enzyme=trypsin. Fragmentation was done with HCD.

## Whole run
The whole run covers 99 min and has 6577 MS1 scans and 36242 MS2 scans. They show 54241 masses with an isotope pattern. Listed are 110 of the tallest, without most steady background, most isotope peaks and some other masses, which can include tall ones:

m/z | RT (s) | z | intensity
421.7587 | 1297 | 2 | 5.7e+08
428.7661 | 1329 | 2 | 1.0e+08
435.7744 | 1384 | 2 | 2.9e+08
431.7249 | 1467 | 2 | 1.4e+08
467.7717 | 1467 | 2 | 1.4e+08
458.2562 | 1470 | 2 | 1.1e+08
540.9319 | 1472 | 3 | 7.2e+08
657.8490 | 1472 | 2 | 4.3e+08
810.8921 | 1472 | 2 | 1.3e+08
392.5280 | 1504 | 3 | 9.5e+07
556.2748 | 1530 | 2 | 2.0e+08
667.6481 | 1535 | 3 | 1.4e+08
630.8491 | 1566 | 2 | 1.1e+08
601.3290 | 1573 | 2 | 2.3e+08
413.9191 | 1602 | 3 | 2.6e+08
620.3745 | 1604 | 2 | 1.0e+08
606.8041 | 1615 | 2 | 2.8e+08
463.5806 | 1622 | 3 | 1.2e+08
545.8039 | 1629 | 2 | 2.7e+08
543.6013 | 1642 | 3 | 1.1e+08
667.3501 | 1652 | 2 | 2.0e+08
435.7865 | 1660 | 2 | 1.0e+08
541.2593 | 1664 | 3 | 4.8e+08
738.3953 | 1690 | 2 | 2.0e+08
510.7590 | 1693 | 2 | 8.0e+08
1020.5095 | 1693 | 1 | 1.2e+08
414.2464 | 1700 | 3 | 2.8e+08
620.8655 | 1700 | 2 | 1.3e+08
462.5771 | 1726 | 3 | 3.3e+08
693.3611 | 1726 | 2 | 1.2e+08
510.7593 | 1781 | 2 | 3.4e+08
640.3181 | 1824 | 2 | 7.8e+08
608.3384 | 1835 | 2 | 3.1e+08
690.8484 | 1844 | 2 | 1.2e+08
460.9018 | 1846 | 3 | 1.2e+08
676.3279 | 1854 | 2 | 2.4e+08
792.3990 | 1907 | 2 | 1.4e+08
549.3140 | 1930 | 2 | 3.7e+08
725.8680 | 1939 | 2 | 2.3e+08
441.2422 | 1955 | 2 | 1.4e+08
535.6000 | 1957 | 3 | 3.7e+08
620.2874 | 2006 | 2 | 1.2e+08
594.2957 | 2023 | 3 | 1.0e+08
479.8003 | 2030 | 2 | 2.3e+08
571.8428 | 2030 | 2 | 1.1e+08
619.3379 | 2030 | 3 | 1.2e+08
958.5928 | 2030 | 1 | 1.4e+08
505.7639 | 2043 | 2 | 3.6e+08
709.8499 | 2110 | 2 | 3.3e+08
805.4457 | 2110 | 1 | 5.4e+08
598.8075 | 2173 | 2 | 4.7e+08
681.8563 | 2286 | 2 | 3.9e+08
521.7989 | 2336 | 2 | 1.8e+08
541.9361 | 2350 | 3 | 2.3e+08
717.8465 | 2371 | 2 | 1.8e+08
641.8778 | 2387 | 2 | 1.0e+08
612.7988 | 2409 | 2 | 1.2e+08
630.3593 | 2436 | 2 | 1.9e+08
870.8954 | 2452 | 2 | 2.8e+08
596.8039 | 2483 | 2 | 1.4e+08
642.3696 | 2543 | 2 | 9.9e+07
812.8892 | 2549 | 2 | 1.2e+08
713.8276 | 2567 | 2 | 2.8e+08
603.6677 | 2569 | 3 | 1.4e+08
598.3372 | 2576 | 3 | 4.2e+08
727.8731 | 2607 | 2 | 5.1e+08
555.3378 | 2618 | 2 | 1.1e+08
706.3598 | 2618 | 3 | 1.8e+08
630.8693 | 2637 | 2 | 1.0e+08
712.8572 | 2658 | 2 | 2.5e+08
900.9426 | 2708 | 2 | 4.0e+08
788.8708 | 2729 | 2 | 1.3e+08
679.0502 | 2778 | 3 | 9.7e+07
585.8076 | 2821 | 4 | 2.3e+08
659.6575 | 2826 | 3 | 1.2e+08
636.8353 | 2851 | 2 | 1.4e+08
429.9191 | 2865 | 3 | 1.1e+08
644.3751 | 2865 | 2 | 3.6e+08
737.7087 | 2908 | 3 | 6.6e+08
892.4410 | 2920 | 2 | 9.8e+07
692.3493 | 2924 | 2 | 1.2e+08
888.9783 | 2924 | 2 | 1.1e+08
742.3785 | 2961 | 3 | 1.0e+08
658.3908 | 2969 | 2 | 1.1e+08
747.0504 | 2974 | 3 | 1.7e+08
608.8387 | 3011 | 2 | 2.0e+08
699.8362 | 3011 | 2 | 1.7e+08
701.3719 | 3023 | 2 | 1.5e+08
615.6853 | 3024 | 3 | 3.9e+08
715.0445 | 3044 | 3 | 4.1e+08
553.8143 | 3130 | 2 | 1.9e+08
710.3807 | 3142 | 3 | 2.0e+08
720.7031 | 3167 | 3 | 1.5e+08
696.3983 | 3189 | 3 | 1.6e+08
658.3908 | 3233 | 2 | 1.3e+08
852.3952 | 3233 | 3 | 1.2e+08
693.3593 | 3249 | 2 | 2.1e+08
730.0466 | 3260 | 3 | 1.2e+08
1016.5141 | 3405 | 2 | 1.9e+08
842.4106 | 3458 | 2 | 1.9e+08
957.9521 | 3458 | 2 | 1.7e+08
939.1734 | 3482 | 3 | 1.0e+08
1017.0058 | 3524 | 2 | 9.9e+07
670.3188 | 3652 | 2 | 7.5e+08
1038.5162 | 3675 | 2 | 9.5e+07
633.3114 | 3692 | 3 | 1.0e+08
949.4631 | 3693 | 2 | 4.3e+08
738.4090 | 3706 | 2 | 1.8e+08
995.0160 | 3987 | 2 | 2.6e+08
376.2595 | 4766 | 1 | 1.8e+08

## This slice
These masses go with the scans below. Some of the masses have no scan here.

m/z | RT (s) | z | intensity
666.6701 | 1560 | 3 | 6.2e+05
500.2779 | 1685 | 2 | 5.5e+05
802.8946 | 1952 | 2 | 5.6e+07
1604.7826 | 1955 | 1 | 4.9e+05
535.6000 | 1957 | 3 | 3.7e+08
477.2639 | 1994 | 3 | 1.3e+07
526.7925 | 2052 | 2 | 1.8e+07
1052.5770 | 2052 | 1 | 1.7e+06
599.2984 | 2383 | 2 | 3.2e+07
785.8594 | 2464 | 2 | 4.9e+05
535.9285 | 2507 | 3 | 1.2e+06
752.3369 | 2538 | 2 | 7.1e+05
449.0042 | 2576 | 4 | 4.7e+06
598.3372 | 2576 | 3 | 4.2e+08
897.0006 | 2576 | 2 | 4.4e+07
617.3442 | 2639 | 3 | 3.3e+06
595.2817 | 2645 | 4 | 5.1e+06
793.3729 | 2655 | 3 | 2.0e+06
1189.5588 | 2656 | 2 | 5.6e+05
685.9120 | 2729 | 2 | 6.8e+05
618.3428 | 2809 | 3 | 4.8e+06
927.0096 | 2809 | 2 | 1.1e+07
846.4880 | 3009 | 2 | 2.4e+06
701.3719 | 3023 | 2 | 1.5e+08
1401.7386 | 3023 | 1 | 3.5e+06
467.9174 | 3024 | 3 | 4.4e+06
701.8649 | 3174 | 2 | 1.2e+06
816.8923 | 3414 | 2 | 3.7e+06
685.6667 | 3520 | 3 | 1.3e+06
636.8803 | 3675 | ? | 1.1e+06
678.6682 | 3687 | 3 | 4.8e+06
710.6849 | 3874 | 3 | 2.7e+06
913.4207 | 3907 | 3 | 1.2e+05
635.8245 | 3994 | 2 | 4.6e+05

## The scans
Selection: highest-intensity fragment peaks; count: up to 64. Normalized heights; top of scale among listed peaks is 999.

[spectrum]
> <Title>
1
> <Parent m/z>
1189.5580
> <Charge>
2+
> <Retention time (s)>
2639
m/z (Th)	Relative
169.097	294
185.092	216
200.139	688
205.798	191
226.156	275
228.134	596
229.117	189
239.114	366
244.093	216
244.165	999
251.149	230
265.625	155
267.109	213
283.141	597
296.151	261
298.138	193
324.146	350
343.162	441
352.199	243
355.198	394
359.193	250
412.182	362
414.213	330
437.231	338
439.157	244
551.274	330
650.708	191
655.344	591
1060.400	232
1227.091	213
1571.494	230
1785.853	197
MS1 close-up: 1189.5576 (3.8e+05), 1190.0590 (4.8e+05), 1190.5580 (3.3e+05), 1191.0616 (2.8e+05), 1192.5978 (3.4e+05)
ID: NIWHLTHEGDYLEDPANEPK
Confidence: 85%
Marked peaks: 200.14 = a2+; 226.16 = y2-H2O+; 228.13 = b2+; 244.17 = y2+; 283.14 = internal PAN; 352.20 = internal HLT; 355.20 = y3-H2O+; 412.18 = internal PANE; 414.21 = b3+; 437.23 = internal IWH; 439.16 = internal HEGD; 551.27 = b4+; 655.34 = y6+

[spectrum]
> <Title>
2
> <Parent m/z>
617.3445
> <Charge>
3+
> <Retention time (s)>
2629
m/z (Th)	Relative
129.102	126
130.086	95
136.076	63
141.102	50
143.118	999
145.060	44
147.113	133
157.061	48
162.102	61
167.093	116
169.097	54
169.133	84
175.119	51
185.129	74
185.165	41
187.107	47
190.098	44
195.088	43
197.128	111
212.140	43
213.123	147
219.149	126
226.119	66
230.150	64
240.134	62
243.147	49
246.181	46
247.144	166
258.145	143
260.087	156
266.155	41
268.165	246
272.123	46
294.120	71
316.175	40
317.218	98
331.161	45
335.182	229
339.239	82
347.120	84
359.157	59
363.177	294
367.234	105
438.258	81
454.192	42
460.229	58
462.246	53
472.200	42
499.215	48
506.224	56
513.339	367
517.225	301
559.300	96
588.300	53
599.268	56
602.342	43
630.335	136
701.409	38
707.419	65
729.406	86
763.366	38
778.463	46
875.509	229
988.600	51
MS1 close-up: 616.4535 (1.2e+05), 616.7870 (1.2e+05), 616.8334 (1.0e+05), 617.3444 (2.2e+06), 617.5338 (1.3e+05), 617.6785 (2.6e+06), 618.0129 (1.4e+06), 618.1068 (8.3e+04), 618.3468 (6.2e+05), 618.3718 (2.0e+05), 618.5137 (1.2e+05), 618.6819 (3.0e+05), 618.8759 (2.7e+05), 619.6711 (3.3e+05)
ID: [Carbamidomethyl]-LSSGDVFVIPAGHPVAVK
Confidence: 70%
Marked peaks: 129.10 = y1-H2O+; 130.09 = y1-NH3+; 141.10 = internal PA-CO; 143.12 = a1+; 145.06 = internal SG; 147.11 = y1+; 167.09 = internal GH-CO; 169.10 = internal PA; 169.13 = internal PV-CO; 195.09 = internal GH; 197.13 = internal PV; 219.15 = internal VF-CO; 226.12 = internal PAG; 230.15 = a2+; 240.13 = b2-H2O+; 246.18 = y2+; 247.14 = internal VF; 258.15 = b2+; 260.09 = internal SGD; 268.17 = internal PVA; 272.12 = internal GDV; 317.22 = y3+; 347.12 = internal SSGD; 359.16 = internal SGDV; 363.18 = internal PAGH; 367.23 = internal PVAV; 438.26 = y9++; 460.23 = internal PAGHP; 499.22 = b5-H2O+; 513.34 = y5+; 517.23 = b5+; 559.30 = internal PAGHPV; 707.42 = y7+; 763.37 = b7+; 778.46 = y8+; 875.51 = y9+; 988.60 = y10+

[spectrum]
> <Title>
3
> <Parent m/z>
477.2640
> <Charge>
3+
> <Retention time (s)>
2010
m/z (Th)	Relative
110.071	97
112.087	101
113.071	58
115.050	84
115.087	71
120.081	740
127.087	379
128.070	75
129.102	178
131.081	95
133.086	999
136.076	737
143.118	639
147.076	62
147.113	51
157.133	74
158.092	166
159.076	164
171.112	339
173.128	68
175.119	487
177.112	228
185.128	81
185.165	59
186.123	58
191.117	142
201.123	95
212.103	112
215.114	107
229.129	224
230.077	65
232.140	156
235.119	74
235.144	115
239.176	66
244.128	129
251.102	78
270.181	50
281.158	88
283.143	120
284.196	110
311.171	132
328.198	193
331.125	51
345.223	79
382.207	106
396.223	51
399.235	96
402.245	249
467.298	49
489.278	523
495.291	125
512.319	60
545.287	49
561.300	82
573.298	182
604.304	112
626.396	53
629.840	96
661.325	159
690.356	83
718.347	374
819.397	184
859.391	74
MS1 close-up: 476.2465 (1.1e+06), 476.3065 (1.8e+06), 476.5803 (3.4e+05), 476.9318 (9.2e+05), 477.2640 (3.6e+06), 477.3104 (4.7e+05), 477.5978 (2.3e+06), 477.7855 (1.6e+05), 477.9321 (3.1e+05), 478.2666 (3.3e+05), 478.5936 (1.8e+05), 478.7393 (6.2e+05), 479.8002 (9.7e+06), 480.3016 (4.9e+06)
ID: GK[Carbamyl]VALVTGGDSGIGR
Confidence: 45%
Other contenders: [Carbamyl]-GKVALVTGGDSGIGR - 45%
Same sequence; the site is what is uncertain.
Marked peaks (best match): 112.09 = R-NH3 immonium; 158.09 = y1-NH3+; 175.12 = y1+; 191.12 = b4-H2O++; 212.10 = b2-NH3+; 215.11 = y2-NH3+; 229.13 = b2+; 230.08 = internal GGD; 232.14 = y2+; 284.20 = internal VAL; 311.17 = b3-NH3+; 328.20 = b3+; 331.13 = internal TGGD; 345.22 = y3+; 382.21 = b4-NH3+; 399.24 = b4+; 402.25 = y4+; 489.28 = y5+; 495.29 = b5-NH3+; 512.32 = b5+; 604.30 = y6+; 661.33 = y7+; 718.35 = y8+; 819.40 = y9+

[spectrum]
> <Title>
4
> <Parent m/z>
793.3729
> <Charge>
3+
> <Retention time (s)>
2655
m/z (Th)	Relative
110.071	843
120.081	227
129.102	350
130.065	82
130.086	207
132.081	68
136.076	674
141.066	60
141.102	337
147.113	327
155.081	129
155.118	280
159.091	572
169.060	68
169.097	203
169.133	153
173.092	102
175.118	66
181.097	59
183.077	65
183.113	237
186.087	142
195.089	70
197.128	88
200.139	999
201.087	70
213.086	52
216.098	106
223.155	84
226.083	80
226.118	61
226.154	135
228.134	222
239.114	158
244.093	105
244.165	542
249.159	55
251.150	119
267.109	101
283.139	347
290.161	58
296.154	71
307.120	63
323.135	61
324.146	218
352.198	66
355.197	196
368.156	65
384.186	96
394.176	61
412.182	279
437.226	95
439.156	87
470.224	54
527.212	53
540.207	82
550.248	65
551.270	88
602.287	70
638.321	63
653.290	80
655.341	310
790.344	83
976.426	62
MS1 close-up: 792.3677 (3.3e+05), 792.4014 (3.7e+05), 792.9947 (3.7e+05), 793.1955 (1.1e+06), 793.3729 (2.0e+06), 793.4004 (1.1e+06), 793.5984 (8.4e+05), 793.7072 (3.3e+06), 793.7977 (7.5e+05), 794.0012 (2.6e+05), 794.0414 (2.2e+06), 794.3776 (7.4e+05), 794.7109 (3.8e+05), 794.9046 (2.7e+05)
The same neutral mass as scan 1, in a different charge state and at about the same time. The peaks in common include that scan's b2+, b4+, y2+ and y6+.
ID: NIWHLTHEGDYLEDPANEPK
Confidence: 90%
Marked peaks: 110.07 = H immonium; 129.10 = y1-H2O+; 130.09 = y1-NH3+; 136.08 = Y immonium; 141.10 = internal PA-CO; 147.11 = y1+; 159.09 = W immonium; 169.10 = internal PA; 186.09 = internal AN; 200.14 = a2+; 213.09 = internal DP; 216.10 = internal NE-CO; 223.16 = internal HL-CO; 226.08 = internal NE-H2O; 226.15 = y2-H2O+; 228.13 = b2+; 239.11 = internal TH; 244.09 = internal NE; 244.17 = y2+; 251.15 = internal HL; 267.11 = internal HE; 283.14 = internal PAN; 324.15 = internal WH; 352.20 = internal HLT; 355.20 = y3-H2O+; 368.16 = internal THE; 412.18 = internal PANE; 437.23 = internal IWH; 439.16 = internal HEGD; 470.22 = y4-NH3+; 551.27 = b4+; 655.34 = y6+

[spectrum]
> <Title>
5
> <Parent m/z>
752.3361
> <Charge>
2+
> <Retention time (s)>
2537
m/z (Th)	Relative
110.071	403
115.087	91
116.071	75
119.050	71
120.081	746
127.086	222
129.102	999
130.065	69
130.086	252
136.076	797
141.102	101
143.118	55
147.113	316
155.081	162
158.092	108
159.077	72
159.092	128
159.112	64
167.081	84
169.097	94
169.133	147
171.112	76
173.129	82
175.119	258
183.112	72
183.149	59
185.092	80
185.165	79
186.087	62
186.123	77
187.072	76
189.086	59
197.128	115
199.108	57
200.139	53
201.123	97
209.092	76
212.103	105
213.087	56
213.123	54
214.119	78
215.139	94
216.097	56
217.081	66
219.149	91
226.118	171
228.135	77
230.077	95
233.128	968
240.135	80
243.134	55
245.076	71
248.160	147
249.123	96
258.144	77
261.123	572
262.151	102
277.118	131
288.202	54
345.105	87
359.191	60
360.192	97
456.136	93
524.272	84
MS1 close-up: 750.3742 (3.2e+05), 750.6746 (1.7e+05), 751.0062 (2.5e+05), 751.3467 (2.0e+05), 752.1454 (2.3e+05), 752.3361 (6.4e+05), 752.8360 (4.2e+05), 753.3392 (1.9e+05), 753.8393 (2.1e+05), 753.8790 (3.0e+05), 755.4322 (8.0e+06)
ID: PYVFEDNDFETK
Confidence: 65%
Marked peaks: 120.08 = F immonium; 129.10 = y1-H2O+; 130.09 = y1-NH3+; 136.08 = Y immonium; 147.11 = y1+; 233.13 = a2+; 248.16 = y2+; 261.12 = b2+; 345.11 = internal DND; 359.19 = y3-H2O+; 360.19 = b3+; 524.27 = y4+

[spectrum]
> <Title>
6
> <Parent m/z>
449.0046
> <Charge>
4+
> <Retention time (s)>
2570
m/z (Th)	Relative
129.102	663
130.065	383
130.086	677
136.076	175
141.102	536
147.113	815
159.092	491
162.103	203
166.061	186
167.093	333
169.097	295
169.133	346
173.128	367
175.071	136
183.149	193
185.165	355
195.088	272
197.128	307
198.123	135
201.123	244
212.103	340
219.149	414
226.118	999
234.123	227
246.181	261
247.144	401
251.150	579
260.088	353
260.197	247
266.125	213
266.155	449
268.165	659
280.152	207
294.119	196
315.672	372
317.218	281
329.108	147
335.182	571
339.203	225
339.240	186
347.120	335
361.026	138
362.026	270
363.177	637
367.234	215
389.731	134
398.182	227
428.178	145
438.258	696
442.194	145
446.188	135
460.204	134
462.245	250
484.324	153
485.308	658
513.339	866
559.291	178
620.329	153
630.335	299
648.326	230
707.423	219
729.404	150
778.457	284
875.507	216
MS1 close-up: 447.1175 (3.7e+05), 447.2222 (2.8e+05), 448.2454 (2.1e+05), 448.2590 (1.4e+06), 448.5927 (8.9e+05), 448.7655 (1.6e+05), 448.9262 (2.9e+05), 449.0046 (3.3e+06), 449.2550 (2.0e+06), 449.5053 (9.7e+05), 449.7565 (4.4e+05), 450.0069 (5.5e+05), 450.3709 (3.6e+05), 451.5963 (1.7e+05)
ID: LSSGDVFVIPAGHPVAVK
Confidence: 99%
Marked peaks: 129.10 = y1-H2O+; 130.09 = y1-NH3+; 147.11 = y1+; 173.13 = a2+; 201.12 = b2+; 226.12 = internal PAG; 246.18 = y2+; 260.09 = internal SGD; 266.13 = internal AGH; 268.17 = internal PVA; 317.22 = y3+; 339.20 = internal IPAG; 347.12 = internal SSGD; 363.18 = internal PAGH; 367.23 = internal PVAV; 389.73 = y8++; 438.26 = y9++; 442.19 = b5-H2O+; 460.20 = b5+; 513.34 = y5+; 707.42 = y7+; 778.46 = y8+; 875.51 = y9+

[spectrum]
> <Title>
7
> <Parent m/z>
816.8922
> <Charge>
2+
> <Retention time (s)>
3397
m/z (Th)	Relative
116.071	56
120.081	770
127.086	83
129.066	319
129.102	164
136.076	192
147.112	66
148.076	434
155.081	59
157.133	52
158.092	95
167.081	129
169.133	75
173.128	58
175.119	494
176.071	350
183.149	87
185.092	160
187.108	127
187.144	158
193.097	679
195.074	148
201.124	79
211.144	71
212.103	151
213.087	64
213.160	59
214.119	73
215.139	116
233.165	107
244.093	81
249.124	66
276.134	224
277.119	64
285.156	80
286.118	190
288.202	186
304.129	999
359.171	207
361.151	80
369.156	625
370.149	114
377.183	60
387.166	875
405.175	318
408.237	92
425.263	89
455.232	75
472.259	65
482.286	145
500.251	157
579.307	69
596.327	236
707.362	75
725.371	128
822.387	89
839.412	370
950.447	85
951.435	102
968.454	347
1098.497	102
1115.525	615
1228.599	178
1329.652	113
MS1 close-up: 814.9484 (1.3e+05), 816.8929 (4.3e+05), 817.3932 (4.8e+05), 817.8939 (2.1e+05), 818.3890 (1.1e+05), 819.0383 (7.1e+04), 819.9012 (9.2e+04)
ID: [Formyl]-FQTLFENENGHIR
Confidence: 90%
Marked peaks: 120.08 = F immonium; 148.08 = a1+; 158.09 = y1-NH3+; 175.12 = y1+; 176.07 = b1+; 187.14 = internal TL-CO; 215.14 = internal TL; 244.09 = internal EN; 249.12 = internal FE-CO; 276.13 = a2+; 277.12 = internal FE; 286.12 = b2-H2O+; 288.20 = y2+; 304.13 = b2+; 377.18 = a3+; 387.17 = b3-H2O+; 405.18 = b3+; 408.24 = y3-NH3+; 425.26 = y3+; 482.29 = y4+; 500.25 = b4-H2O+; 596.33 = y5+; 707.36 = y6-H2O+; 725.37 = y6+; 822.39 = y7-NH3+; 839.41 = y7+; 950.45 = y8-H2O+; 951.44 = y8-NH3+; 968.45 = y8+; 1098.50 = y9-NH3+; 1115.53 = y9+; 1228.60 = y10+; 1329.65 = y11+

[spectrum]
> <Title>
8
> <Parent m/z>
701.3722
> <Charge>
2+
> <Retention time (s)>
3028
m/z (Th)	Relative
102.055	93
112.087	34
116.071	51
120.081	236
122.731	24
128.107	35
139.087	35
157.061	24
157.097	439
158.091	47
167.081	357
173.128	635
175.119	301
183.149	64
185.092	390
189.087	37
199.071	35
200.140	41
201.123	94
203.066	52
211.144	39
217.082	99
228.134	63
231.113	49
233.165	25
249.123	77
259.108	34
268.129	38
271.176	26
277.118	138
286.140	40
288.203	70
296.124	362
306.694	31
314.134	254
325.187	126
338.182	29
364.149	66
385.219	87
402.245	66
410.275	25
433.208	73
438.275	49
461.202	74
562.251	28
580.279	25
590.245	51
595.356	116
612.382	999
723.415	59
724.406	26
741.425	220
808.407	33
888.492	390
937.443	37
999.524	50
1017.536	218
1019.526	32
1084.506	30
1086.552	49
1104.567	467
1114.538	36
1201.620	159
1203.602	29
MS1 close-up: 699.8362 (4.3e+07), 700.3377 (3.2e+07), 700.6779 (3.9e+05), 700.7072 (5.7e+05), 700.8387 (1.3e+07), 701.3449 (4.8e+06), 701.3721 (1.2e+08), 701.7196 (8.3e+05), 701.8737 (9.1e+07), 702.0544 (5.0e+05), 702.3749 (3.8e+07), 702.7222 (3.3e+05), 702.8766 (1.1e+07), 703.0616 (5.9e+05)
ID: SLPSEFEPINLR
Confidence: 99%
Marked peaks: 102.06 = E immonium; 112.09 = R-NH3 immonium; 120.08 = F immonium; 157.10 = internal PS-CO; 158.09 = y1-NH3+; 167.08 = internal PS-H2O; 173.13 = a2+; 175.12 = y1+; 183.15 = internal LP-CO; 185.09 = internal PS; 189.09 = internal SE-CO; 199.07 = internal SE-H2O; 200.14 = internal IN-CO; 201.12 = b2+; 211.14 = internal LP; 217.08 = internal SE; 228.13 = internal IN; 249.12 = internal EF-CO; 259.11 = internal EF-H2O; 271.18 = y2-NH3+; 277.12 = internal EF; 288.20 = y2+; 296.12 = internal PSE-H2O; 314.13 = internal PSE; 325.19 = internal PIN; 364.15 = internal SEF; 385.22 = y3-NH3+; 402.25 = y3+; 461.20 = internal PSEF; 590.25 = internal PSEFE; 595.36 = y5-NH3+; 612.38 = y5+; 723.42 = y6-H2O+; 741.43 = y6+; 888.49 = y7+; 999.52 = y8-H2O+; 1017.54 = y8+; 1086.55 = y9-H2O+; 1104.57 = y9+; 1114.54 = b10+; 1201.62 = y10+

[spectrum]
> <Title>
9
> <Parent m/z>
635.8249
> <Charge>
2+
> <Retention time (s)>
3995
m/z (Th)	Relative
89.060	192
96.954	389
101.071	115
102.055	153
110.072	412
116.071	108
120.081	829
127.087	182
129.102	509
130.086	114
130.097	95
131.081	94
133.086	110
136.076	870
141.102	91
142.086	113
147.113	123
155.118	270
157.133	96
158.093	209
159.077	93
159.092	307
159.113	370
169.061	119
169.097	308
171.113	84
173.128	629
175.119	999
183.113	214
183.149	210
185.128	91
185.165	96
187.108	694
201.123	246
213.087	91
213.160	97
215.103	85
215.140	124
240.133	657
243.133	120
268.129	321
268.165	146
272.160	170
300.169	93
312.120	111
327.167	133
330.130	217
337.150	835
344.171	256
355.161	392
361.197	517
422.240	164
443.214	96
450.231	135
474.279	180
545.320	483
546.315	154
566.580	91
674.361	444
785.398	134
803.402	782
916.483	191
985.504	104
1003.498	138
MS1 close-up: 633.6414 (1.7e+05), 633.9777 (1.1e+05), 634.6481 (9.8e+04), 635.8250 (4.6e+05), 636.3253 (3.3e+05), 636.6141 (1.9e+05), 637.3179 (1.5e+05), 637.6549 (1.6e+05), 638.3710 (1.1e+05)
ID: [Gln->pyro-Glu]-QGVSLEEALWR
Confidence: 99%
Marked peaks: 101.07 = Q immonium; 102.06 = E immonium; 157.13 = internal AL-CO; 158.09 = y1-NH3+; 159.09 = W immonium; 159.11 = internal VS-CO; 169.06 = b2+; 169.10 = internal VS-H2O; 173.13 = internal SL-CO; 175.12 = y1+; 183.11 = internal SL-H2O; 185.13 = internal AL; 187.11 = internal VS; 201.12 = internal SL; 215.14 = internal LE-CO; 240.13 = a3+; 243.13 = internal LE; 268.13 = b3+; 300.17 = internal LW; 312.12 = internal EEA-H2O; 327.17 = a4+; 330.13 = internal EEA; 337.15 = b4-H2O+; 344.17 = y2-NH3+; 355.16 = b4+; 361.20 = y2+; 443.21 = internal LEEA; 450.23 = b5-H2O+; 474.28 = y3+; 545.32 = y4+; 674.36 = y5+; 785.40 = y6-H2O+; 803.40 = y6+; 916.48 = y7+; 985.50 = y8-H2O+

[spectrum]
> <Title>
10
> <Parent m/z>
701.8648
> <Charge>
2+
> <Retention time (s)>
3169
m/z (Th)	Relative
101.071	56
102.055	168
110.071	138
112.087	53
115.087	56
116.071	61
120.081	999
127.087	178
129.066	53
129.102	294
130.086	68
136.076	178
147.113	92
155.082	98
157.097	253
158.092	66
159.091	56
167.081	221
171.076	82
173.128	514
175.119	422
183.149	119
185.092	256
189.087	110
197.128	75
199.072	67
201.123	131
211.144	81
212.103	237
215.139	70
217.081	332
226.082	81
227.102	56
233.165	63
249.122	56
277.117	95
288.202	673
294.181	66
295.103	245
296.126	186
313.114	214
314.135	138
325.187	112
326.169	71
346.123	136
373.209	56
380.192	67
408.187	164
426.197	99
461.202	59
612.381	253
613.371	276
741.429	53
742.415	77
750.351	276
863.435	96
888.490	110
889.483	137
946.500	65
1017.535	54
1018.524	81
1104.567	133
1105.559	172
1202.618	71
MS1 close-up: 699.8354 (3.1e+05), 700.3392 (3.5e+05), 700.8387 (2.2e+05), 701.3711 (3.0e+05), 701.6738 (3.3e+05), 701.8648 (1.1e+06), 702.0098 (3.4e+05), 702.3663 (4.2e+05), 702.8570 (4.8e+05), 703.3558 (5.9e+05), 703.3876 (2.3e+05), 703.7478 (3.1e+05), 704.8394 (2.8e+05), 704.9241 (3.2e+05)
Against scan 8, the neutral mass is about 0.99 Da heavier. Recurring here: scan 8's b2+, y1+ and y2+. Moved by the same mass: scan 8's y5+ to 613.37, y6+ to 742.42, y7+ to 889.48, y8+ to 1018.52, y9+ to 1105.56.
ID: SLPSEFEPIN[Deamidated]LR
Confidence: 98%
Marked peaks: 102.06 = E immonium; 112.09 = R-NH3 immonium; 120.08 = F immonium; 158.09 = y1-NH3+; 173.13 = a2+; 175.12 = y1+; 201.12 = b2+; 288.20 = y2+; 296.13 = internal PSE-H2O; 314.14 = internal PSE; 613.37 = y5+; 742.42 = y6+; 889.48 = y7+; 1018.52 = y8+; 1105.56 = y9+; 1202.62 = y10+

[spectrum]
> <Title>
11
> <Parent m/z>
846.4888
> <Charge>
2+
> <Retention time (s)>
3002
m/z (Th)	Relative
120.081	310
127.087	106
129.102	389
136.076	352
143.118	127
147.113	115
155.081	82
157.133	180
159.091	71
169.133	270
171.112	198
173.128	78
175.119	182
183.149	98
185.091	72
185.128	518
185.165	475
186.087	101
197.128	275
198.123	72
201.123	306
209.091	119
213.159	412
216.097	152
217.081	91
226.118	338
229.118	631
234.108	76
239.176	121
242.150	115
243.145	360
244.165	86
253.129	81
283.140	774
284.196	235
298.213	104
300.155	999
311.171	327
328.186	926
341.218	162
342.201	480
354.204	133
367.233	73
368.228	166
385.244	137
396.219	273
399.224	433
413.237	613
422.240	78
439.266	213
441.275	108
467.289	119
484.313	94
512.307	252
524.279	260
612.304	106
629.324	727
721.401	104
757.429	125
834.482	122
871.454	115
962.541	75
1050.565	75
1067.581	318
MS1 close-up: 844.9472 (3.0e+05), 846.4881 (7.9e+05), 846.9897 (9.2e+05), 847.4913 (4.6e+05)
ID: not identified

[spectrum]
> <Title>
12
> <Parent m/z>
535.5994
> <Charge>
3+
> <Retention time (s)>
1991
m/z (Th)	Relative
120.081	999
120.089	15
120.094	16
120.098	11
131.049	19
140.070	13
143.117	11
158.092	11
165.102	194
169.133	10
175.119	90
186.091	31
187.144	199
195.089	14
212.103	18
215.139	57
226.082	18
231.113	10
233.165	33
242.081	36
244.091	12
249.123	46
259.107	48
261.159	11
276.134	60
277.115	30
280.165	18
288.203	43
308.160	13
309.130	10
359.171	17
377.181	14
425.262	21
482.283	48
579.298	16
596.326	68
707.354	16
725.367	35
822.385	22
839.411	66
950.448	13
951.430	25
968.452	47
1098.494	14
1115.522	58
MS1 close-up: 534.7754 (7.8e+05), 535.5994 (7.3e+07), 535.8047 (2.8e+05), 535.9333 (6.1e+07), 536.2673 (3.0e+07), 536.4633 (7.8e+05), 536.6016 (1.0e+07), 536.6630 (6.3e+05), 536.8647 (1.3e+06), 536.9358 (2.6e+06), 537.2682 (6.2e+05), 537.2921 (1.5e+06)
Relative to scan 7, this peptide measures about 27.99 Da lighter. The peaks in common include scan 7's y2+, y3+, y4+, y5+, y6+, y7+, y8+ and y9+. Moved by the same mass: scan 7's b2+ to 276.13, b3+ to 377.18.
ID: FQTLFENENGHIR
Confidence: 99%
Marked peaks: 120.08 = F immonium; 158.09 = y1-NH3+; 175.12 = y1+; 187.14 = internal TL-CO; 195.09 = internal GH; 215.14 = internal TL; 226.08 = internal EN-H2O; 233.17 = internal LF-CO; 244.09 = internal EN; 259.11 = b2-NH3+; 261.16 = internal LF; 276.13 = b2+; 288.20 = y2+; 309.13 = internal NGH; 359.17 = b3-H2O+; 377.18 = b3+; 425.26 = y3+; 482.28 = y4+; 579.30 = y5-NH3+; 596.33 = y5+; 707.35 = y6-H2O+; 725.37 = y6+; 822.39 = y7-NH3+; 839.41 = y7+; 950.45 = y8-H2O+; 951.43 = y8-NH3+; 968.45 = y8+; 1098.49 = y9-NH3+; 1115.52 = y9+

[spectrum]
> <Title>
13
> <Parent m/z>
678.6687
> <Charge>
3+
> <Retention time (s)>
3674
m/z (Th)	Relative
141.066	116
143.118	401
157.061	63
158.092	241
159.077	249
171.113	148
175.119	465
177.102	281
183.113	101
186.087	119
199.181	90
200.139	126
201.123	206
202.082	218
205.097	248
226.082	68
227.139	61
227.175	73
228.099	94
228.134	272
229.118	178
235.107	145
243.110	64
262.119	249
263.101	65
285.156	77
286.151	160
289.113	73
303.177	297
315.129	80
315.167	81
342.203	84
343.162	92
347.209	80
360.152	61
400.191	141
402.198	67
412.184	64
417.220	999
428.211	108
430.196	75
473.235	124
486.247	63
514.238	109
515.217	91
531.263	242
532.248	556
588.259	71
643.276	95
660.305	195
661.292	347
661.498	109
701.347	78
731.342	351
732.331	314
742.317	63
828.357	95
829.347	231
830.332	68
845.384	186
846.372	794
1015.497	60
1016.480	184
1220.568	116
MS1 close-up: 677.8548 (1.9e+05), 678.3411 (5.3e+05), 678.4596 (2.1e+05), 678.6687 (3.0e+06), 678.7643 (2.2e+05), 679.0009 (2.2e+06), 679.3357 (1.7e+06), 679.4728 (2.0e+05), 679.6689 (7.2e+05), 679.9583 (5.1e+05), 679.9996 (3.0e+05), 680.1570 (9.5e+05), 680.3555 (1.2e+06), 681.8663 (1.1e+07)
ID: ASSNLDLLGFGINAEN[Deamidated]NQR
Confidence: 75%
Other contenders: ASSNLDLLGFGIN[Deamidated]AENNQR - 20%
Same sequence; the site is what is uncertain.
Marked peaks (best match): 141.07 = b2-H2O+; 143.12 = internal LG-CO; 158.09 = y1-NH3+; 159.08 = b2+; 171.11 = internal LG; 175.12 = y1+; 177.10 = internal GF-CO; 186.09 = internal NA; 199.18 = internal LL-CO; 200.14 = internal NL-CO; 201.12 = internal LD-CO; 202.08 = internal SN; 205.10 = internal GF; 227.18 = internal LL; 228.10 = b3-H2O+; 228.13 = internal NL; 229.12 = internal LD; 243.11 = internal NQ; 262.12 = internal GFG; 285.16 = internal GIN; 286.15 = y2-NH3+; 289.11 = internal SSN; 303.18 = y2+; 315.13 = internal NAE; 315.17 = internal SNL; 342.20 = internal LDL; 343.16 = internal NLD; 360.15 = b4+; 400.19 = y3-NH3+; 402.20 = internal SSNL; 417.22 = y3+; 428.21 = internal INAE; 430.20 = internal SNLD; 473.24 = b5+; 514.24 = y4-H2O+; 515.22 = y4-NH3+; 532.25 = y4+; 588.26 = b6+; 643.28 = y5-H2O+; 661.29 = y5+; 701.35 = b7+; 732.33 = y6+; 828.36 = y7-H2O+; 829.35 = y7-NH3+; 846.37 = y7+; 1016.48 = y9+; 1220.57 = y11+

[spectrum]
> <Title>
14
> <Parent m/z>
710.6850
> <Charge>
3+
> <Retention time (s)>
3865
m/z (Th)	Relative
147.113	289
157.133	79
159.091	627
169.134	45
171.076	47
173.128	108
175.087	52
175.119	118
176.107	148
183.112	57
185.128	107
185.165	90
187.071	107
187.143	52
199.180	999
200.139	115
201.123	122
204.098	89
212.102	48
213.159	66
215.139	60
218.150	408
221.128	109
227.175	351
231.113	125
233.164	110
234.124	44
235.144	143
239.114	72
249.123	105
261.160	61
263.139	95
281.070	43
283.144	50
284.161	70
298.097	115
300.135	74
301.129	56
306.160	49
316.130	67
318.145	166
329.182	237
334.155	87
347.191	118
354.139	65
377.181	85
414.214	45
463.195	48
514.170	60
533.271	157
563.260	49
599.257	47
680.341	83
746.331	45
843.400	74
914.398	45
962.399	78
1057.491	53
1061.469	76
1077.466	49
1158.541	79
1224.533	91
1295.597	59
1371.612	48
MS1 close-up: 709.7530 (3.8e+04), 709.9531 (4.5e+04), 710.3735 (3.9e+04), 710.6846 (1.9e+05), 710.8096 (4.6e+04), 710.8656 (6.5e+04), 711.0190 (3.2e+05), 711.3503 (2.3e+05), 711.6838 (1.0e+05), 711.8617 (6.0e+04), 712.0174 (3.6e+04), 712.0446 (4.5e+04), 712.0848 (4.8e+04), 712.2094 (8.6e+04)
ID: unknown

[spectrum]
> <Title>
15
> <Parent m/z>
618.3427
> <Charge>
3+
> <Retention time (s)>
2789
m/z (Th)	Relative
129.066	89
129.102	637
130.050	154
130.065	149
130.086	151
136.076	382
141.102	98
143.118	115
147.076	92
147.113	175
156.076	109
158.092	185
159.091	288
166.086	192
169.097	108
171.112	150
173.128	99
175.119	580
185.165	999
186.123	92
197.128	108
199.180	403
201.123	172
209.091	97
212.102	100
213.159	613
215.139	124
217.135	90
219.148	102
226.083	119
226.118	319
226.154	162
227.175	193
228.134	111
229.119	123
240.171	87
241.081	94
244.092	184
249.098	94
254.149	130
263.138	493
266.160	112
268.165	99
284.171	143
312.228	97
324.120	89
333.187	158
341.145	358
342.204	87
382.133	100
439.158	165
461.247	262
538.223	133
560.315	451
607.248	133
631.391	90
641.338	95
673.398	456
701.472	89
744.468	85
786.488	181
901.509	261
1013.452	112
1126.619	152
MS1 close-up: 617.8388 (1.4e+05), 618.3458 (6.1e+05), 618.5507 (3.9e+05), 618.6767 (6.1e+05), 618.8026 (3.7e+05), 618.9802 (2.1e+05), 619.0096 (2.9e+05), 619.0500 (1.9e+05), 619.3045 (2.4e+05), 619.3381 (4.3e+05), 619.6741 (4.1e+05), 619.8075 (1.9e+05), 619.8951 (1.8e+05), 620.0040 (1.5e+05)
ID: VIVATENPQDIIVQSAR
Confidence: 99%
Marked peaks: 158.09 = y1-NH3+; 175.12 = y1+; 185.17 = a2+; 213.16 = b2+; 312.23 = b3+; 333.19 = y3+; 341.15 = internal ENP; 342.20 = internal DII; 461.25 = y4+; 560.32 = y5+; 673.40 = y6+; 786.49 = y7+; 901.51 = y8+; 1126.62 = y10+

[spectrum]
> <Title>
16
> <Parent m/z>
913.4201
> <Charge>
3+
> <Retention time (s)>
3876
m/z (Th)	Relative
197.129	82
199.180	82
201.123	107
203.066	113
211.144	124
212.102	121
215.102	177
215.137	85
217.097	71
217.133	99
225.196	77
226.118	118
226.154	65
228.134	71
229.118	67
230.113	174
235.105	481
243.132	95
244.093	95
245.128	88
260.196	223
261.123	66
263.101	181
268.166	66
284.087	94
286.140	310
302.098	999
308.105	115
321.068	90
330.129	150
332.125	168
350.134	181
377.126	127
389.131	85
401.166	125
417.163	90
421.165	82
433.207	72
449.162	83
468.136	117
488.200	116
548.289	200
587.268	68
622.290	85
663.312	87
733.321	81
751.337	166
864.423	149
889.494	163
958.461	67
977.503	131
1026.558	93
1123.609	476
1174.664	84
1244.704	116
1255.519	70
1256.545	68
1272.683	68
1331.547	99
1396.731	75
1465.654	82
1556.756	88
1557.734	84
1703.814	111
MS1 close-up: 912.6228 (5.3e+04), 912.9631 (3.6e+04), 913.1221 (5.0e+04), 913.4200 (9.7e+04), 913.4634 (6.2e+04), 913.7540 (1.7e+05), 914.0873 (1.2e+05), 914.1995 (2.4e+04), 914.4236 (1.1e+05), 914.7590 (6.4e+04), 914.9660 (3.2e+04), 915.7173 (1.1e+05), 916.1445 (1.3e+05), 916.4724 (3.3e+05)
ID: DADFSDVDAVFC[Carbamidomethyl]C[Carbamidomethyl]LPHGTTQEIIK
Confidence: 90%
Marked peaks: 260.20 = y2+; 284.09 = b3-H2O+; 286.14 = internal VDA; 302.10 = b3+; 330.13 = internal DVD; 332.13 = internal DFS-H2O; 350.13 = internal DFS; 401.17 = internal DVDA; 417.16 = internal SDVD; 433.21 = internal DAVF; 449.16 = b4+; 468.14 = internal FC[Carbamidomethyl]C[Carbamidomethyl]; 622.29 = internal PHGTTQ; 889.49 = y8+; 1026.56 = y9+; 1123.61 = y10+; 1396.73 = y12+; 1556.76 = y13+; 1703.81 = y14+

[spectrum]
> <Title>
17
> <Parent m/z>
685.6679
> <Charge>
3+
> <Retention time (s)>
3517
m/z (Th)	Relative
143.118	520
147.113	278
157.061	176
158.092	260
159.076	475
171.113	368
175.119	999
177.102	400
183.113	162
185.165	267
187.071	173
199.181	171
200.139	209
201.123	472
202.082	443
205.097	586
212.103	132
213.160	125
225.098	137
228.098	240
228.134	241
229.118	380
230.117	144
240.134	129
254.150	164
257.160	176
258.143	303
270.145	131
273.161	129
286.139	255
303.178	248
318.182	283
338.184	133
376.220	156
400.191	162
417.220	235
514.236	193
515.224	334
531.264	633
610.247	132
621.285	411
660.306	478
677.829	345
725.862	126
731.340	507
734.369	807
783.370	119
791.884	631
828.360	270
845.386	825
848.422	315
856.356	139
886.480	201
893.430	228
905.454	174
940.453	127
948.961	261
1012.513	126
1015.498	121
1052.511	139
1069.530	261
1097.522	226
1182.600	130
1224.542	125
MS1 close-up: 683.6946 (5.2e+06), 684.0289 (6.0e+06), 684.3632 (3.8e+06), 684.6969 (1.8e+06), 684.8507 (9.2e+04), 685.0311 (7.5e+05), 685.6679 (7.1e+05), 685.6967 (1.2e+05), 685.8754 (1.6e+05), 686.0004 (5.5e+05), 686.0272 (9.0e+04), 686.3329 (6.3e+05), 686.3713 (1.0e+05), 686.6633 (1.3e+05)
ID: no reliable match

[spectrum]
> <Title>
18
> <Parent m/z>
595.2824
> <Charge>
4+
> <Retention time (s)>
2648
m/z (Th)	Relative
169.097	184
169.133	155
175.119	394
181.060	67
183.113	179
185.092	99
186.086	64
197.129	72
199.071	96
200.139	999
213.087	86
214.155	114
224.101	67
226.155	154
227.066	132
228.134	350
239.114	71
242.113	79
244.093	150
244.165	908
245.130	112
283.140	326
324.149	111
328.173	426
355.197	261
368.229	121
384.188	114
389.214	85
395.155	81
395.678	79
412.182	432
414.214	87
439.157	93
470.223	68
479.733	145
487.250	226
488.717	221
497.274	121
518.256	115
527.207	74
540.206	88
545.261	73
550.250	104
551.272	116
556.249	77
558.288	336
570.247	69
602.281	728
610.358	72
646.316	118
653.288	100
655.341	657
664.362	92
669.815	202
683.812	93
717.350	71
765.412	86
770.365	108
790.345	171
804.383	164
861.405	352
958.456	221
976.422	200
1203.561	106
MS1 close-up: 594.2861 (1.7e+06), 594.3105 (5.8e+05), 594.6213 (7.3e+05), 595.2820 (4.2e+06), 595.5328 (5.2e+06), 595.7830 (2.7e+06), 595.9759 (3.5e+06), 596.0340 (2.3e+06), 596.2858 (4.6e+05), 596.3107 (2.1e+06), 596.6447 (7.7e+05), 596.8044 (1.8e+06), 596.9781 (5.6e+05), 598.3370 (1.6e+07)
Same neutral mass as scan 1, in a different charge state and at about the same time. Shared peaks include scan 1's b2+, b3+, b4+, y2+ and y6+.
ID: NIWHLTHEGDYLEDPANEPK
Confidence: 99%
Marked peaks: 169.10 = internal PA; 185.09 = internal DP-CO; 186.09 = internal AN; 200.14 = a2+; 213.09 = internal DP; 226.16 = y2-H2O+; 228.13 = b2+; 239.11 = internal TH; 244.09 = internal NE; 244.17 = y2+; 283.14 = internal PAN; 328.17 = y6++; 355.20 = y3-H2O+; 412.18 = internal PANE; 414.21 = b3+; 439.16 = internal HEGD; 470.22 = y4-NH3+; 487.25 = y4+; 551.27 = b4+; 558.29 = y5+; 602.28 = b10++; 655.34 = y6+; 664.36 = b5+; 683.81 = b11++; 770.37 = y7+; 1203.56 = b10+

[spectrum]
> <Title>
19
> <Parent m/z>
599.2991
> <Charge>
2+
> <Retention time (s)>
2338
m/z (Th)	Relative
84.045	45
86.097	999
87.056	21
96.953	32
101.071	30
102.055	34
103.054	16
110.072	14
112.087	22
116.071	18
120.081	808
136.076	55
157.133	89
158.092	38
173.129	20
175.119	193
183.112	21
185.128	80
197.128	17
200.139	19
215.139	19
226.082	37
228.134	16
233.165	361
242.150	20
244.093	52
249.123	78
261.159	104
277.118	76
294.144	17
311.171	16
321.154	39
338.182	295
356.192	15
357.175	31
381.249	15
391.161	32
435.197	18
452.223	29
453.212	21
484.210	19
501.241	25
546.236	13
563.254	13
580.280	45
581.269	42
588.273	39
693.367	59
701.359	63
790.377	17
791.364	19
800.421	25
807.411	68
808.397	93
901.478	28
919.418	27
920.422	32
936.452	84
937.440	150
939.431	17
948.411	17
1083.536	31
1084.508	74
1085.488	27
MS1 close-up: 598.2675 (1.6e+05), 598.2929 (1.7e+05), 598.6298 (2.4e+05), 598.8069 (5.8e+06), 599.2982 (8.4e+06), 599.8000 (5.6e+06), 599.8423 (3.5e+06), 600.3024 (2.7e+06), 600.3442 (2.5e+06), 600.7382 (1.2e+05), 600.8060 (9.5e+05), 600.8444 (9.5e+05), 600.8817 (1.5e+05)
ID: IFEN[Deamidated]LQNYR
Confidence: 50%
Other contenders: LFEN[Deamidated]LQNYR - 50%
Leucine and isoleucine cannot be told apart here.
Marked peaks (best match): 84.05 = E-H2O immonium; 86.10 = L/I immonium; 87.06 = N immonium; 101.07 = Q immonium; 102.06 = E immonium; 112.09 = R-NH3 immonium; 120.08 = F immonium; 136.08 = Y immonium; 158.09 = y1-NH3+; 175.12 = y1+; 233.17 = a2+; 242.15 = internal LQ; 249.12 = internal FE-CO; 261.16 = b2+; 277.12 = internal FE; 321.15 = y2-NH3+; 338.18 = y2+; 356.19 = internal LQN; 357.18 = internal N[Deamidated]LQ; 435.20 = y3-NH3+; 452.22 = y3+; 563.25 = y4-NH3+; 580.28 = y4+; 693.37 = y5+; 791.36 = y6-NH3+; 808.40 = y6+; 919.42 = y7-H2O+; 920.42 = y7-NH3+; 937.44 = y7+; 1084.51 = y8+

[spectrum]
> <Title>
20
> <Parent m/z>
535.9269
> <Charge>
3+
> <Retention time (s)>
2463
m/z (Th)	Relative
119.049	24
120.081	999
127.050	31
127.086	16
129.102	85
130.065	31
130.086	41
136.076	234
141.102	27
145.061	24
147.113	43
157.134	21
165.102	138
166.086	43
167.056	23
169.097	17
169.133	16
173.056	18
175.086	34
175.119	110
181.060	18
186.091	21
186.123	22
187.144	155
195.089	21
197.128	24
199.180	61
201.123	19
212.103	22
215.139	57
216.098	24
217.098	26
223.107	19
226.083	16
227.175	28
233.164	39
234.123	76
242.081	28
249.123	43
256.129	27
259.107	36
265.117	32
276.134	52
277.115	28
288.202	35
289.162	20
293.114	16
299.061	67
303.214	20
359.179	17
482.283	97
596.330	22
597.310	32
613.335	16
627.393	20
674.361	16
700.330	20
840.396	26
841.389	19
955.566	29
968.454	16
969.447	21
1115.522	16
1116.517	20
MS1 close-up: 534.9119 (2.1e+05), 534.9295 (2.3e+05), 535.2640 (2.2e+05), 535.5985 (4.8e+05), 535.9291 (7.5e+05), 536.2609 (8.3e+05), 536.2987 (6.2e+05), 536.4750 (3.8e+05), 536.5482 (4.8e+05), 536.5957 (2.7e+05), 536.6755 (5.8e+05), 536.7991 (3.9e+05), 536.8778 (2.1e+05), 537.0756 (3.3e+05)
Compared with scan 12, this peptide measures about 0.98 Da heavier. Recurring here: that scan's b2+, y1+, y2+ and y4+. Moved by the same mass: that scan's y5+ to 597.31, y7+ to 840.40, y8+ to 969.45.
ID: FQTLFENEN[Deamidated]GHIR
Confidence: 90%
Other contenders: FQTLFEN[Deamidated]ENGHIR - 5%
Same sequence; the site is what is uncertain.
Marked peaks (best match): 120.08 = F immonium; 145.06 = internal N[Deamidated]G-CO; 173.06 = internal N[Deamidated]G; 175.12 = y1+; 187.14 = internal TL-CO; 195.09 = internal GH; 197.13 = internal TL-H2O; 215.14 = internal TL; 259.11 = b2-NH3+; 276.13 = b2+; 288.20 = y2+; 482.28 = y4+; 597.31 = y5+; 840.40 = y7+; 969.45 = y8+

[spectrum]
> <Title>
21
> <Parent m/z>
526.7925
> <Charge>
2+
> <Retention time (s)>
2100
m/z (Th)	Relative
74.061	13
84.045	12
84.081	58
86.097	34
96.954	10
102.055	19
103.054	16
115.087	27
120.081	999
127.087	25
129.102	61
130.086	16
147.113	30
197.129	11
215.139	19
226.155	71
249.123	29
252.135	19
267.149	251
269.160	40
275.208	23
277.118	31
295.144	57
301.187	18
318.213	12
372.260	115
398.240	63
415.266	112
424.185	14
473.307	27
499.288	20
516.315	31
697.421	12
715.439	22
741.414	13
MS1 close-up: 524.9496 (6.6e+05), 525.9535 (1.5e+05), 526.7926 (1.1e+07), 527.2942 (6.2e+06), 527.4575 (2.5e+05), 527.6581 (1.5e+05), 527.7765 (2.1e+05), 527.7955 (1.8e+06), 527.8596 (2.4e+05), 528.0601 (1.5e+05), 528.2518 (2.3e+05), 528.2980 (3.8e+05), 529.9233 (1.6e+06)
ID: FFEVGTPKK
Confidence: 99%
Marked peaks: 74.06 = T immonium; 84.05 = E-H2O immonium; 84.08 = K-NH3 immonium; 102.06 = E immonium; 120.08 = F immonium; 129.10 = y1-H2O+; 130.09 = y1-NH3+; 147.11 = y1+; 226.16 = internal PK; 249.12 = internal FE-CO; 267.15 = a2+; 275.21 = y2+; 277.12 = internal FE; 295.14 = b2+; 372.26 = y3+; 424.19 = b3+; 473.31 = y4+; 741.41 = y7-NH3+

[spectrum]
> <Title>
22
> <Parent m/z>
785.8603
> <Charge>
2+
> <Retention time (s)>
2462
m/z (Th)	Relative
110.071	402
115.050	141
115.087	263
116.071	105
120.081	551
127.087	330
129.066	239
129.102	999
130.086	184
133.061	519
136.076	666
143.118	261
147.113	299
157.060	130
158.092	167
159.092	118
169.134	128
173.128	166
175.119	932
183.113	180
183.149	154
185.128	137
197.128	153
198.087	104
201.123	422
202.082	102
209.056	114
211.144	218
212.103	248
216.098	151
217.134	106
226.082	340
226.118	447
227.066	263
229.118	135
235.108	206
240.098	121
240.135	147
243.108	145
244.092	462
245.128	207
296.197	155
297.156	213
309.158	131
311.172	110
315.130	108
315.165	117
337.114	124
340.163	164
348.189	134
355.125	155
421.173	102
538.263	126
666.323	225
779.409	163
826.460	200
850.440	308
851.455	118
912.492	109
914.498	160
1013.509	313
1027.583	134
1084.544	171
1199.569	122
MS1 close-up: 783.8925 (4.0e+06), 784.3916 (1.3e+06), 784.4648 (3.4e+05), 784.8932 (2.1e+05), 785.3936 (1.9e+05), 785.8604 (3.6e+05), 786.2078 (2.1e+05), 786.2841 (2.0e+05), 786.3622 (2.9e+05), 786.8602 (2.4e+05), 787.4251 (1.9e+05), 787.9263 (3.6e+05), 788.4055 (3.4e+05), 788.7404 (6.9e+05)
ID: DQQDAYAIQSFER
Confidence: 99%
Marked peaks: 120.08 = F immonium; 136.08 = Y immonium; 158.09 = y1-NH3+; 175.12 = y1+; 216.10 = a2+; 226.08 = b2-H2O+; 227.07 = b2-NH3+; 244.09 = b2+; 315.13 = internal QDA; 348.19 = internal YAI; 355.13 = b3-NH3+; 421.17 = internal DAYA; 538.26 = y4+; 666.32 = y5+; 779.41 = y6+; 850.44 = y7+; 1013.51 = y8+; 1084.54 = y9+; 1199.57 = y10+

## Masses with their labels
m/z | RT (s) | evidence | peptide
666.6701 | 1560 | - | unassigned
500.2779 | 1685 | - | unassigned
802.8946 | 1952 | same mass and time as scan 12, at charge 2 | FQTLFENENGHIR
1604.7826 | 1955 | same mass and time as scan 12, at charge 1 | FQTLFENENGHIR
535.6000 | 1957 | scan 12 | FQTLFENENGHIR
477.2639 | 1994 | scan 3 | GK[Carbamyl]VALVTGGDSGIGR (site uncertain)
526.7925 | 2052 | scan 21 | FFEVGTPKK
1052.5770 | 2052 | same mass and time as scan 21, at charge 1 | FFEVGTPKK
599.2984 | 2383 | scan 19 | IFEN[Deamidated]LQNYR (I or L uncertain)
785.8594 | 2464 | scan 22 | DQQDAYAIQSFER
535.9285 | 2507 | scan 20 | FQTLFENEN[Deamidated]GHIR (site uncertain)
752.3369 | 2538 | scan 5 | PYVFEDNDFETK (uncertain)
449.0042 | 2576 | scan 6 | LSSGDVFVIPAGHPVAVK
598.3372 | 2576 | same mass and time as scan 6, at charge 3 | LSSGDVFVIPAGHPVAVK
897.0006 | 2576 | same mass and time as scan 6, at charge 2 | LSSGDVFVIPAGHPVAVK
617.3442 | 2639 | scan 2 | [Carbamidomethyl]-LSSGDVFVIPAGHPVAVK (uncertain)
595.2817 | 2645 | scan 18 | NIWHLTHEGDYLEDPANEPK
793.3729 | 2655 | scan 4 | NIWHLTHEGDYLEDPANEPK
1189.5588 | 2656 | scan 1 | NIWHLTHEGDYLEDPANEPK
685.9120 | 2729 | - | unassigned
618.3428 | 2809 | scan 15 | VIVATENPQDIIVQSAR
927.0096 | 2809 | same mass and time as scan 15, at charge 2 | VIVATENPQDIIVQSAR
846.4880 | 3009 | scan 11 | unassigned
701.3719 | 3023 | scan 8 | SLPSEFEPINLR
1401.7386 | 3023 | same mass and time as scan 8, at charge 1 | SLPSEFEPINLR
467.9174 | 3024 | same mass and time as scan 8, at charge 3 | SLPSEFEPINLR
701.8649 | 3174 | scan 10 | SLPSEFEPIN[Deamidated]LR
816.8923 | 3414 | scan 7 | [Formyl]-FQTLFENENGHIR
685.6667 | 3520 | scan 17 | unassigned
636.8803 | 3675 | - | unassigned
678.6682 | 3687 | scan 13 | ASSNLDLLGFGINAEN[Deamidated]NQR (site uncertain)
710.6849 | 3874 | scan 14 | unassigned
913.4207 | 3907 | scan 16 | DADFSDVDAVFC[Carbamidomethyl]C[Carbamidomethyl]LPHGTTQEIIK
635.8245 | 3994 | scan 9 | [Gln->pyro-Glu]-QGVSLEEALWR